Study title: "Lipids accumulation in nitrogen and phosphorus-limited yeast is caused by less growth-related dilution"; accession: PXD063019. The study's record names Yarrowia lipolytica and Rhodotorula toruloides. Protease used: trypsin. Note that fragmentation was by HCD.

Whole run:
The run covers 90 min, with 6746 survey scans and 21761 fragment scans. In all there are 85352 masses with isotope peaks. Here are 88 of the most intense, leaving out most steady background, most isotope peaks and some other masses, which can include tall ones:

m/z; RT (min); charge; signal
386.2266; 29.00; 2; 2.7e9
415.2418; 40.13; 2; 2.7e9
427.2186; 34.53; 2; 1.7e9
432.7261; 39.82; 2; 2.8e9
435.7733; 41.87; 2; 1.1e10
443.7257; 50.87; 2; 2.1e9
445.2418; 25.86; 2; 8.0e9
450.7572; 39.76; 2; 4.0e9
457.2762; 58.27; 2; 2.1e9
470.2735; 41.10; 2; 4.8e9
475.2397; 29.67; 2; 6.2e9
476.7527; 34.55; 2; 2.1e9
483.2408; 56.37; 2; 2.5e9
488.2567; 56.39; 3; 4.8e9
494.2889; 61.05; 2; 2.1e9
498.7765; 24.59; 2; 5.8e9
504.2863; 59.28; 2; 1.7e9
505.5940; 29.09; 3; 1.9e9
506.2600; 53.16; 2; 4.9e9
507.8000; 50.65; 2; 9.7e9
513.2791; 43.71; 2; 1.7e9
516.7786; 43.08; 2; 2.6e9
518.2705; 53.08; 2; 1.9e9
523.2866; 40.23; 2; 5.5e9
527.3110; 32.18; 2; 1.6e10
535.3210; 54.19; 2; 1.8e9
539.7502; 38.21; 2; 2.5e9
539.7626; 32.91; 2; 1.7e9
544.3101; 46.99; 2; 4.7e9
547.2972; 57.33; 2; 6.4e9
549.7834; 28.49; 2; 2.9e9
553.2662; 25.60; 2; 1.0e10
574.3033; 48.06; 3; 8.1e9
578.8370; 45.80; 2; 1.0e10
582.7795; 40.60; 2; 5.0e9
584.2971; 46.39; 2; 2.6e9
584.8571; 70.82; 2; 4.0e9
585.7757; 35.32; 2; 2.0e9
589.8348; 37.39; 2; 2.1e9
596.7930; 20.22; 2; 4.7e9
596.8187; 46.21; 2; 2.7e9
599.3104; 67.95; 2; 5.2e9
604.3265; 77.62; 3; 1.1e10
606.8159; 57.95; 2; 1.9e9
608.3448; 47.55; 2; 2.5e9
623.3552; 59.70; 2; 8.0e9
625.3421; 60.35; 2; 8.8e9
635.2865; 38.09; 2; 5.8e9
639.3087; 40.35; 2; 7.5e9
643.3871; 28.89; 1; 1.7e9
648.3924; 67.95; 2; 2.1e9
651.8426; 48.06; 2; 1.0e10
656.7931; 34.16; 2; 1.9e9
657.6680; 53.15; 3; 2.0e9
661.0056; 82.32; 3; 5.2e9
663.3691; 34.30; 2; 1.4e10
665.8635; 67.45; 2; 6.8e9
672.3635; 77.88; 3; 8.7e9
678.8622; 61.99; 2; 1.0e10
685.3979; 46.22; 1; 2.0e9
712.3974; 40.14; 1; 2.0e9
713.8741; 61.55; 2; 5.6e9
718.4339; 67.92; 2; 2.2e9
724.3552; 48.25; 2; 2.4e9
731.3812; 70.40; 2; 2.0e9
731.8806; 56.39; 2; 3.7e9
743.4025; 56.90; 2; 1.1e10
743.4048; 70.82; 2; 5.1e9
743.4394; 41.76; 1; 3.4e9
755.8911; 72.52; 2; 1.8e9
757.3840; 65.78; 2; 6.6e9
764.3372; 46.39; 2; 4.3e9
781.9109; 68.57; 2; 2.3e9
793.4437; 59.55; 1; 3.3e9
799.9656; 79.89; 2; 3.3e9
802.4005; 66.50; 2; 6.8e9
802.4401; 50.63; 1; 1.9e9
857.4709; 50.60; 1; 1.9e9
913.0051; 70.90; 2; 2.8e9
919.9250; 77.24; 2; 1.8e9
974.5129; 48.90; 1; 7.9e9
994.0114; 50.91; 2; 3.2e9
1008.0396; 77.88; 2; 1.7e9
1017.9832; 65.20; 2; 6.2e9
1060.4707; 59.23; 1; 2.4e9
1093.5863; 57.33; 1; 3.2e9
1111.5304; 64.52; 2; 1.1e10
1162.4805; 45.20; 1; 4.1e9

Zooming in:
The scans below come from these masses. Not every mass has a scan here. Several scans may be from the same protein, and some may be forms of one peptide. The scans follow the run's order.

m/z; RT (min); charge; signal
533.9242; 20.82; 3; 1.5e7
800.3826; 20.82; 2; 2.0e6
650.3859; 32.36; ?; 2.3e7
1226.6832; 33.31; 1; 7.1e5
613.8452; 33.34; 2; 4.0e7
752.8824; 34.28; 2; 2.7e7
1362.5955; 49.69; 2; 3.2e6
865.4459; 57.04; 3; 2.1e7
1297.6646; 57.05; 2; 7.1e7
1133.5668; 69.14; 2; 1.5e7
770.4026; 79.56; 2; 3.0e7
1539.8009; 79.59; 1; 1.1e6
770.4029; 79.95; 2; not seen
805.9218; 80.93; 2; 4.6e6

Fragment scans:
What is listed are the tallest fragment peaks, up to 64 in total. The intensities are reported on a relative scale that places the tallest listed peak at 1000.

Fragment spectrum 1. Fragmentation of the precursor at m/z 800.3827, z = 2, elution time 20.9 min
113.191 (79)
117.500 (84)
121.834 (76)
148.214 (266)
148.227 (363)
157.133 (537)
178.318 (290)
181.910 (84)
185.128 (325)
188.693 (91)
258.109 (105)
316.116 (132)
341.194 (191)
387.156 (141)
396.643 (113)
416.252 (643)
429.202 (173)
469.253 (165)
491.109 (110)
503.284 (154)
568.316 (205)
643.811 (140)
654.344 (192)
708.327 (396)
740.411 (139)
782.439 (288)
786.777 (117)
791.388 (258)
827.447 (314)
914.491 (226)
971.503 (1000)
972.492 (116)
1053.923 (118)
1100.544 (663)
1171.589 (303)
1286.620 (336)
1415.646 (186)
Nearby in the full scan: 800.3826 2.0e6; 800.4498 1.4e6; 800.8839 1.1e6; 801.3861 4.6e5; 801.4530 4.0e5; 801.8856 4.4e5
Peaks accounted for:
- y3+, 341.194
- y4+, 469.253
- y5+, 568.316
- y7+, 740.411
- y8+, 827.447
- y9+, 914.491
- y10+, 971.503
- y11+, 1100.544
- y12+, 1171.589
- y13+, 1286.620
- y13++, 643.811
- y14+, 1415.646
- y14++, 708.327
- b2+, 185.128
- b4+, 429.202
- a2+, 157.133
- parent-H2O++, 791.388
- internal AEG, 258.109
- internal EDA, 316.116
Leading candidate: AIEDAEGSSTAVQGHK, probability 0.99

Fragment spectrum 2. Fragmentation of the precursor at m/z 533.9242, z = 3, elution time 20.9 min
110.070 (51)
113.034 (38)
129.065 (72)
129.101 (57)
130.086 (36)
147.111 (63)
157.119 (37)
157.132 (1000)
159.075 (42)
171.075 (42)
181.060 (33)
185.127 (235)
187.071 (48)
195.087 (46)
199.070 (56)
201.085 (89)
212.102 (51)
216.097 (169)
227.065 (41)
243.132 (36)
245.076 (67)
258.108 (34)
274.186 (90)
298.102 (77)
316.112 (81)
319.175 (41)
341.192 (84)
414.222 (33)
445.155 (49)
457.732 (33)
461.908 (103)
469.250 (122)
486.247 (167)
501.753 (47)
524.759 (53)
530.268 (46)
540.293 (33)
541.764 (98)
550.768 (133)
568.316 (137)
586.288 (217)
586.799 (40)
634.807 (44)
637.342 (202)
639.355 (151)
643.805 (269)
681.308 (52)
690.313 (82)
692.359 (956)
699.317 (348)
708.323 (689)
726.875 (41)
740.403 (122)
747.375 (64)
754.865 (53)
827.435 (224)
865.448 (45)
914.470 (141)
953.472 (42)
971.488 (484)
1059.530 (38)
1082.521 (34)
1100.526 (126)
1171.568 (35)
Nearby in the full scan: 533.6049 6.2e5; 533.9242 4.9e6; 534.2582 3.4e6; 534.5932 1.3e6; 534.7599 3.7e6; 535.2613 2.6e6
The same neutral mass as scan 1, in a different charge state and at about the same time. Recurring here: scan 1's y7+, y8+, y9+, y10+, y11+, y12+, y13++ and y14++.
Peaks accounted for:
- y1+, 147.111
- y3+, 341.192
- y4+, 469.250
- y5+, 568.316
- y6+, 639.355
- y7+, 740.403
- y8+, 827.435
- y8++, 414.222
- y9+, 914.470
- y9++, 457.732
- y10+, 971.488
- y10++, 486.247
- y11+, 1100.526
- y11++, 550.768
- y12+, 1171.568
- y12++, 586.288
- y13++, 643.805
- y14++, 708.323
- b2+, 185.127
- y1-H2O+, 129.101
- y1-NH3+, 130.086
- y10-H2O+, 953.472
- y11-H2O+, 1082.521
- y11-H2O++, 541.764
- y14-H2O++, 699.317
- a2+, 157.132
- internal DA-CO, 159.075
- internal DA, 187.071
- internal GH, 195.087
- internal AE, 201.085
- internal ED-H2O, 227.065
- internal IE, 243.132
- internal ED, 245.076
- internal AEG, 258.108
- internal EDA-H2O, 298.102
- internal EDA, 316.112
- internal EDAE, 445.155
- immonium H, 110.070
Leading candidate: AIEDAEGSSTAVQGHK, probability 0.99

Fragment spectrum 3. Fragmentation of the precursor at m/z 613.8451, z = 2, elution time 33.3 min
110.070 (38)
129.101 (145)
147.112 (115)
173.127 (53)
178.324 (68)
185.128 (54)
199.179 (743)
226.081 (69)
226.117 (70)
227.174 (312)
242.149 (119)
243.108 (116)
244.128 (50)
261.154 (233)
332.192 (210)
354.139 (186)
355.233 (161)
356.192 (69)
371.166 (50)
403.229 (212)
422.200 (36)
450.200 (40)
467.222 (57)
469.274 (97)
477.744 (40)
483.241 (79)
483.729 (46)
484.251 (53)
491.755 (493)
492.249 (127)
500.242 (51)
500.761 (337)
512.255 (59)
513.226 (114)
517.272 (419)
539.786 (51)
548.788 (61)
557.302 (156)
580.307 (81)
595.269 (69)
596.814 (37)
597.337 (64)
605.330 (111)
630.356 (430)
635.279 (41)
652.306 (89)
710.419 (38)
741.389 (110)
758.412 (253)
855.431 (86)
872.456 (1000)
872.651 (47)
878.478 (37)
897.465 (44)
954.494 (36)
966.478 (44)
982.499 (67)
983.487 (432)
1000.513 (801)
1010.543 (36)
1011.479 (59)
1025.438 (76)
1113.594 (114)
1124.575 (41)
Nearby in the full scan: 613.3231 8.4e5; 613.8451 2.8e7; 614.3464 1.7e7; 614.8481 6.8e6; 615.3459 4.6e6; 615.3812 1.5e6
Peaks accounted for:
- y1+, 147.112
- y2+, 261.154
- y3+, 332.192
- y4+, 403.229
- y5+, 517.272
- y6+, 630.356
- y7+, 758.412
- y8+, 872.456
- y9+, 1000.513
- y9++, 500.761
- y10+, 1113.594
- y10++, 557.302
- b2+, 227.174
- b3+, 355.233
- b4+, 469.274
- b5+, 597.337
- b6+, 710.419
- y1-H2O+, 129.101
- y2-NH3+, 244.128
- y5-NH3+, 500.242
- y7-NH3+, 741.389
- y8-NH3+, 855.431
- y9-NH3+, 983.487
- y9-NH3++, 492.249
- y10-NH3++, 548.788
- b5-NH3+, 580.307
- b8-NH3+, 878.478
- a2+, 199.179
- parent-NH3++, 605.330
- internal LQ, 242.149
- internal QN, 243.108
- internal LQN, 356.192
- internal QNQ, 371.166
- internal LQNQ, 484.251
Leading candidate: LLQNQLNAANK, probability 0.99

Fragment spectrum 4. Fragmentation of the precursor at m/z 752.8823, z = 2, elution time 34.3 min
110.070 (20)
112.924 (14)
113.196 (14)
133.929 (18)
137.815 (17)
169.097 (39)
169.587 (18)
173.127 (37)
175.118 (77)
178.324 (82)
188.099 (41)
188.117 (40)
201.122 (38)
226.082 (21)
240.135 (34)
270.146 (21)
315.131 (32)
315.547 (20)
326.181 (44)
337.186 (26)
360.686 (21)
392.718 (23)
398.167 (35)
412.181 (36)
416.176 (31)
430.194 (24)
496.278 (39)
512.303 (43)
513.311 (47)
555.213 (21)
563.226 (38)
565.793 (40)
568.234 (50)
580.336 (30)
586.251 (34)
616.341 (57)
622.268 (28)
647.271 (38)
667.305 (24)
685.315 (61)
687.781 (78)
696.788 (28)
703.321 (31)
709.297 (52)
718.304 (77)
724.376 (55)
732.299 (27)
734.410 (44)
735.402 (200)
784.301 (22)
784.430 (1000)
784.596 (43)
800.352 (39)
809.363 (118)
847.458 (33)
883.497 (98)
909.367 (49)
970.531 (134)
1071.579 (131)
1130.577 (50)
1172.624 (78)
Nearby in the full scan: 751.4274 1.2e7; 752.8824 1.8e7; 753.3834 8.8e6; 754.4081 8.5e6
Peaks accounted for:
- y1+, 175.118
- y6+, 616.341
- y8+, 784.430
- y8++, 392.718
- y9+, 883.497
- y10+, 970.531
- y11+, 1071.579
- y12+, 1172.624
- b7+, 622.268
- b4-H2O+, 315.131
- b5-H2O+, 416.176
- b8-H2O+, 703.321
- internal PA, 169.097
Leading candidate: SSSATTSVPAPSASVR, probability 0.90

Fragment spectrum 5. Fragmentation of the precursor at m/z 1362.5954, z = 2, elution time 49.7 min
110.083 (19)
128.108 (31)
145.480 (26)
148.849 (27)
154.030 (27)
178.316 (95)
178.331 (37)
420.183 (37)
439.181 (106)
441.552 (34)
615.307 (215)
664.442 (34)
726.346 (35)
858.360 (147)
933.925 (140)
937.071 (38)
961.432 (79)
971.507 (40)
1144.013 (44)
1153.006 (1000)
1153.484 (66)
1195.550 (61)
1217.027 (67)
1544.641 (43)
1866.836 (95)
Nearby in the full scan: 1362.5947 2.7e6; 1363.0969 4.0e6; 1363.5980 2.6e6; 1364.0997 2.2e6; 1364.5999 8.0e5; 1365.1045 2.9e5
Peaks accounted for:
- y5+, 615.307
- y8+, 961.432
- y10+, 1195.550
- y13+, 1544.641
- y16+, 1866.836
- y16++, 933.925
- y20++, 1153.006
- y21++, 1217.027
- b3+, 420.183
- b7+, 858.360
- y6-NH3+, 726.346
- y20-H2O++, 1144.013
- internal PPDE, 439.181
Leading candidate: YQQPPDEPPQAYDAYSMQPQENK, probability 0.90

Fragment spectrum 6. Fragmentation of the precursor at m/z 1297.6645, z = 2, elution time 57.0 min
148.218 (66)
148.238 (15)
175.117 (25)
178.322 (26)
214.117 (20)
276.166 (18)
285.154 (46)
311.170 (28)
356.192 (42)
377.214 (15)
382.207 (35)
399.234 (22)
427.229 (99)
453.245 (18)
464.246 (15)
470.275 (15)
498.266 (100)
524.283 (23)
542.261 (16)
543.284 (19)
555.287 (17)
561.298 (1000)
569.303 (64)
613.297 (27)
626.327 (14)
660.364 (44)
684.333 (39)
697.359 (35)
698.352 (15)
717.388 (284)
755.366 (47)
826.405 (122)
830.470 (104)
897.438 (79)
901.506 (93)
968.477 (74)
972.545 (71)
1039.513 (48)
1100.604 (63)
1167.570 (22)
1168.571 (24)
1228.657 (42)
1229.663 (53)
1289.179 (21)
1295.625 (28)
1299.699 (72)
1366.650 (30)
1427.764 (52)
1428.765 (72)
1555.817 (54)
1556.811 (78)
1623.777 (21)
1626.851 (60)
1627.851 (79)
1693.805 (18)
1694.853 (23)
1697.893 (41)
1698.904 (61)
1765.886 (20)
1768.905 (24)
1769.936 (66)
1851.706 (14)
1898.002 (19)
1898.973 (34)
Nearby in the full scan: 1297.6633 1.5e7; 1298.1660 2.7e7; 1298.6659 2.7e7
Peaks accounted for:
- y1+, 175.117
- y2+, 276.166
- y3+, 377.214
- y4+, 464.246
- y5+, 561.298
- y6+, 660.364
- y7+, 717.388
- y8+, 830.470
- y9+, 901.506
- y10+, 972.545
- y11+, 1100.604
- y12+, 1228.657
- y13+, 1299.699
- y14+, 1427.764
- y15+, 1555.817
- y16+, 1626.851
- y17+, 1697.893
- y18+, 1768.905
- b3+, 214.117
- b4+, 285.154
- b5+, 356.192
- b6+, 427.229
- b7+, 498.266
- b8+, 569.303
- b9+, 697.359
- b10+, 826.405
- b11+, 897.438
- b12+, 968.477
- b13+, 1039.513
- b14+, 1167.570
- b15+, 1295.625
- b16+, 1366.650
- b19+, 1693.805
- y5-H2O+, 543.284
- a6+, 399.234
- b14+ isotope, 1168.571
- y12+ isotope, 1229.663
- y14+ isotope, 1428.765
- y15+ isotope, 1556.811
- y16+ isotope, 1627.851
- y17+ isotope, 1698.904
Leading candidate: AAAAAAAAQEAAAQQAQQAALGVPSTTR, probability 0.99

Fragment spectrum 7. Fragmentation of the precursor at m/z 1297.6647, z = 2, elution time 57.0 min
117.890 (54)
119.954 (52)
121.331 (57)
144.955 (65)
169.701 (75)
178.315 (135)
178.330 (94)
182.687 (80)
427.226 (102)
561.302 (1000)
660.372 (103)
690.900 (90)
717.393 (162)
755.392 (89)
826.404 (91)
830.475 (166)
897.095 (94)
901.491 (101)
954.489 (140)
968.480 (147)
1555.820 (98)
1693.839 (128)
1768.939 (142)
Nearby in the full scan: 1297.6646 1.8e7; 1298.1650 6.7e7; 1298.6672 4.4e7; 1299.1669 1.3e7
The same precursor as scan 6 and at about the same time. Recurring here: scan 6's b12+, b19+, y5+, y6+, y7+, y8+, y15+ and y18+.
Peaks accounted for:
- y5+, 561.302
- y6+, 660.372
- y7+, 717.393
- y8+, 830.475
- y15+, 1555.820
- y18+, 1768.939
- b6+, 427.226
- b10+, 826.404
- b12+, 968.480
- b19+, 1693.839
Leading candidate: AAAAAAAAQEAAAQQAQQAALGVPSTTR, probability 0.90

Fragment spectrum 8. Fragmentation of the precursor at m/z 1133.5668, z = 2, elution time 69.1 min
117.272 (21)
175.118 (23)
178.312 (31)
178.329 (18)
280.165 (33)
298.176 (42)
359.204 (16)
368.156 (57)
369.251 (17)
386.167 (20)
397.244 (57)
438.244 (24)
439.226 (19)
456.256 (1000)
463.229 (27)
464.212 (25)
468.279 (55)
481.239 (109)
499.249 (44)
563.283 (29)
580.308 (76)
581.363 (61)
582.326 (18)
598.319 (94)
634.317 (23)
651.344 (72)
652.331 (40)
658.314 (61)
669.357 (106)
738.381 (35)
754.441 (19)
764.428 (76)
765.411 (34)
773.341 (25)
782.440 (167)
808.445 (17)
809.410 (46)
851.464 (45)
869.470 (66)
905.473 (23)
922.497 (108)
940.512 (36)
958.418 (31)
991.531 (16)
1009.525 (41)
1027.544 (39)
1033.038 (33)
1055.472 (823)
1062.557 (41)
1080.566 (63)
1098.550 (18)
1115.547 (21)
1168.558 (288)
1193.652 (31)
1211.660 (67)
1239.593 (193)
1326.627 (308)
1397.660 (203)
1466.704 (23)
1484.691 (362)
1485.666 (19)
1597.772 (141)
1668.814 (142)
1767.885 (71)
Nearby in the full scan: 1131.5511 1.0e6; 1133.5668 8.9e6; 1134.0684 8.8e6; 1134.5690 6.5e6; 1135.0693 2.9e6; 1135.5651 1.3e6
Peaks accounted for:
- y1+, 175.118
- y3+, 359.204
- y4+, 456.256
- y6+, 658.314
- y7+, 773.341
- y9+, 958.418
- y10+, 1055.472
- y11+, 1168.558
- y12+, 1239.593
- y13+, 1326.627
- y14+, 1397.660
- y15+, 1484.691
- y16+, 1597.772
- y17+, 1668.814
- y18+, 1767.885
- y21++, 1033.038
- b4+, 386.167
- b5+, 499.249
- b6+, 598.319
- b7+, 669.357
- b8+, 782.440
- b9+, 869.470
- b10+, 940.512
- b11+, 1027.544
- b13+, 1211.660
- y4-H2O+, 438.244
- y4-NH3+, 439.226
- b4-H2O+, 368.156
- b5-H2O+, 481.239
- b6-H2O+, 580.308
- b7-H2O+, 651.344
- b7-NH3+, 652.331
- b8-H2O+, 764.428
- b8-NH3+, 765.411
- b9-H2O+, 851.464
- b10-H2O+, 922.497
- b11-H2O+, 1009.525
- b12-H2O+, 1080.566
- b13-H2O+, 1193.652
- a8+, 754.441
- internal PSL-H2O, 280.165
- internal PSL, 298.176
- internal PSLV, 397.244
- internal PSLVA, 468.279
- internal PSLVAL, 581.363
Leading candidate: SNPSLVALSASALPNADSDPPSR, probability 0.99

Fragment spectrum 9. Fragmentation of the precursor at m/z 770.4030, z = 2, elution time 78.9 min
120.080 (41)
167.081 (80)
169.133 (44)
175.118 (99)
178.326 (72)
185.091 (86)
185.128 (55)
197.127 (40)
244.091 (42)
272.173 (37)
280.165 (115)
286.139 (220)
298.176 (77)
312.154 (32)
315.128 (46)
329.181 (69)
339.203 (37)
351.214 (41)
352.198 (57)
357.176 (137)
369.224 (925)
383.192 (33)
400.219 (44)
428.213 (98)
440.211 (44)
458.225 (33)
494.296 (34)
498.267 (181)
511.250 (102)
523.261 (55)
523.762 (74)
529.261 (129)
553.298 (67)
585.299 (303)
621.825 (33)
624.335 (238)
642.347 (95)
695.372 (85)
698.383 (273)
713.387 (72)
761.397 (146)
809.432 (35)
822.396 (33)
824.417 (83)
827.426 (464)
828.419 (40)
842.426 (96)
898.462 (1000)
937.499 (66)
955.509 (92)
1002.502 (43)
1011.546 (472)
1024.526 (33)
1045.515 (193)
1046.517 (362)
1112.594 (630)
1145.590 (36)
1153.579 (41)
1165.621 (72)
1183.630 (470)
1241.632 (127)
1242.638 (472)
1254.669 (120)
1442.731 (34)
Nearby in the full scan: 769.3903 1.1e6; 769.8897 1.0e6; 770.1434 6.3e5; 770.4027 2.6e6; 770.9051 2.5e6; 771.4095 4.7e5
Peaks accounted for:
- y1+, 175.118
- y2+, 272.173
- y3+, 369.224
- y4+, 498.267
- y5+, 585.299
- y6+, 698.383
- y7+, 827.426
- y8+, 898.462
- y9+, 1011.546
- y10+, 1112.594
- y11+, 1183.630
- y12+, 1254.669
- b3+, 286.139
- b4+, 357.176
- b5+, 428.213
- b6+, 529.261
- b7+, 642.347
- b8+, 713.387
- b9+, 842.426
- b10+, 955.509
- y3-H2O+, 351.214
- y3-NH3+, 352.198
- y11-H2O+, 1165.621
- b6-H2O+, 511.250
- b7-H2O+, 624.335
- b8-H2O+, 695.372
- b9-H2O+, 824.417
- b10-H2O+, 937.499
- b11-H2O+, 1024.526
- b12-H2O+, 1153.579
- a4+, 329.181
- a5+, 400.219
- parent-H2O++, 761.397
- internal LA, 185.128
Leading candidate: GDLAATLAELSEPPR, probability 0.99

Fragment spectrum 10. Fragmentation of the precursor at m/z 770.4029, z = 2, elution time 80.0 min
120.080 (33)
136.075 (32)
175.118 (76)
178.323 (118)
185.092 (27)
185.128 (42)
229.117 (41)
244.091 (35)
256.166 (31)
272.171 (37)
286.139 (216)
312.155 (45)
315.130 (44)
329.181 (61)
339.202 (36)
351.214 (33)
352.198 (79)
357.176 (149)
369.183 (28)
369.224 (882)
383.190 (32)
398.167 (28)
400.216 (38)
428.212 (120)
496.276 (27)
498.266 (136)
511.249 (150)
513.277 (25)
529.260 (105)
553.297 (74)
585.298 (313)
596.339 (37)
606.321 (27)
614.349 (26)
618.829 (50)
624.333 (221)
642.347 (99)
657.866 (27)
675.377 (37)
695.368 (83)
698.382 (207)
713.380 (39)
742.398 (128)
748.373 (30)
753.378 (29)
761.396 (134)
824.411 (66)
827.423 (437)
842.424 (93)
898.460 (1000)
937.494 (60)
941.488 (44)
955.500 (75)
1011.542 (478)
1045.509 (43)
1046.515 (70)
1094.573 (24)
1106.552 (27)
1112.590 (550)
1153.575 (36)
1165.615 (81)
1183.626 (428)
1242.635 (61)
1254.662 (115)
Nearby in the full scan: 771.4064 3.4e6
Same precursor as scan 9. The peaks in common include scan 9's y5+, y6+, y7+, y8+, y9+, y10+, y11+ and y12+.
Peaks accounted for:
- y1+, 175.118
- y2+, 272.171
- y3+, 369.224
- y4+, 498.266
- y5+, 585.298
- y6+, 698.382
- y7+, 827.423
- y8+, 898.460
- y9+, 1011.542
- y10+, 1112.590
- y11+, 1183.626
- y12+, 1254.662
- b3+, 286.139
- b4+, 357.176
- b5+, 428.212
- b6+, 529.260
- b7+, 642.347
- b8+, 713.380
- b9+, 842.424
- b10+, 955.500
- y3-H2O+, 351.214
- y3-NH3+, 352.198
- y10-H2O+, 1094.573
- y11-H2O+, 1165.615
- y12-H2O++, 618.829
- y13-H2O++, 675.377
- b6-H2O+, 511.249
- b7-H2O+, 624.333
- b8-H2O+, 695.368
- b9-H2O+, 824.411
- b10-H2O+, 937.494
- b12-H2O+, 1153.575
- a4+, 329.181
- a5+, 400.216
- a7+, 614.349
- parent-H2O++, 761.396
- internal LA, 185.128
- internal DL, 229.117
- internal LAA, 256.166
Leading candidate: GDLAATLAELSEPPR, probability 0.99

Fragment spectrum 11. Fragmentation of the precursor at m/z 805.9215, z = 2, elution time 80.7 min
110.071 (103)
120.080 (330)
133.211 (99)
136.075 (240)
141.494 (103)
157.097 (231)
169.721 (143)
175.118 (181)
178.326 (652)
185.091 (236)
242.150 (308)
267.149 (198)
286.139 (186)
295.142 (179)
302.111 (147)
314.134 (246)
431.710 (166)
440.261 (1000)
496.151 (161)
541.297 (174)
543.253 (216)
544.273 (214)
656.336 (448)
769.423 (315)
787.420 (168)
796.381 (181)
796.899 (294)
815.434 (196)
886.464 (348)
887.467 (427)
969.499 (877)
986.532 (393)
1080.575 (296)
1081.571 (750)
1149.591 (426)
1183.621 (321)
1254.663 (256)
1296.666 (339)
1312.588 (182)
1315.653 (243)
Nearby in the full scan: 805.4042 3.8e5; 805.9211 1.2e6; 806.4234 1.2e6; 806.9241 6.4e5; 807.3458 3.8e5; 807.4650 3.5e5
Against scan 9, this peptide measures about 71.04 Da heavier. Shared peaks include scan 9's b3+. Moved by the same mass: that scan's y3+ to 440.261 (y4+ here), y5+ to 656.336 (y6+ here), y6+ to 769.423 (y7+ here), y8+ to 969.499 (y9+ here), y10+ to 1183.621 (y11+ here).
Peaks accounted for:
- y4+, 440.261
- y6+, 656.336
- y7+, 769.423
- y9+, 969.499
- y11+, 1183.621
- y12+, 1254.663
- b3+, 286.139
- internal SEP, 314.134
Leading candidate: GDLAATLAELSEPPRA, probability 0.90

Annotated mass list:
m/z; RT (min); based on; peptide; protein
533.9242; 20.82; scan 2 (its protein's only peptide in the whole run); AIEDAEGSSTAVQGHK; Phosphatidyl-N-methylethanolamine N-methyltransferase (A0A0K3CAN2) (rests on one peptide)
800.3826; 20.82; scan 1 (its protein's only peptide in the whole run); AIEDAEGSSTAVQGHK; Phosphatidyl-N-methylethanolamine N-methyltransferase (A0A0K3CAN2) (rests on one peptide)
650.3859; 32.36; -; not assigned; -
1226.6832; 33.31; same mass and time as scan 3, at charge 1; LLQNQLNAANK; polynucleotide adenylyltransferase (A0A2T0A8T4)
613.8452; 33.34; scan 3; LLQNQLNAANK; polynucleotide adenylyltransferase (A0A2T0A8T4)
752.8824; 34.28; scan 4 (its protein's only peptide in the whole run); SSSATTSVPAPSASVR; BY PROTMAP: gi|472582265|gb|EMS19961.1| ATP-dependent peptidase [Rhodosporidium toruloides NP11] (A0A0K3CRC8) (rests on one peptide)
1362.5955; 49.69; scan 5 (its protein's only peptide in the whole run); YQQPPDEPPQAYDAYSMQPQENK; BY PROTMAP: gi|472587133|gb|EMS24632.1| Sds3-like family protein [Rhodosporidium toruloides NP11] gi|647394681|emb|CDR35914.1| RHTO0S01e10044g1_1 [Rhodosporidium toruloides] (A0A0K3C9T3) (rests on one peptide)
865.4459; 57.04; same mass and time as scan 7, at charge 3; AAAAAAAAQEAAAQQAQQAALGVPSTTR; Nascent polypeptide-associated complex subunit alpha-like UBA domain-containing protein (A0A2T0A7P1)
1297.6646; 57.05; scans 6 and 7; AAAAAAAAQEAAAQQAQQAALGVPSTTR; Nascent polypeptide-associated complex subunit alpha-like UBA domain-containing protein (A0A2T0A7P1)
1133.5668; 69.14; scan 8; SNPSLVALSASALPNADSDPPSR; polynucleotide adenylyltransferase (A0A2T0A8T4)
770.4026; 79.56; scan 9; GDLAATLAELSEPPR; Nascent polypeptide-associated complex subunit alpha-like UBA domain-containing protein (A0A2T0A7P1)
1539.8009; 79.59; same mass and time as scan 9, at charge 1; GDLAATLAELSEPPR; Nascent polypeptide-associated complex subunit alpha-like UBA domain-containing protein (A0A2T0A7P1)
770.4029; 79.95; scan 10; GDLAATLAELSEPPR; Nascent polypeptide-associated complex subunit alpha-like UBA domain-containing protein (A0A2T0A7P1)
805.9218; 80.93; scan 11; GDLAATLAELSEPPRA; Nascent polypeptide-associated complex subunit alpha-like UBA domain-containing protein (A0A2T0A7P1)

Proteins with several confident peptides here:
- Scans 3 and 8: 2 peptides of polynucleotide adenylyltransferase (AAT19DRAFT_14679, A0A2T0A8T4). These scans cover residues 46-56 and 525-547 of its 846 residues.
- Scans 6, 7, 9, 10 and 11: 3 peptides of Nascent polypeptide-associated complex subunit alpha-like UBA domain-containing protein (AAT19DRAFT_15601, A0A2T0A7P1). These scans cover residues 19-46 and 159-174 of its 177 residues.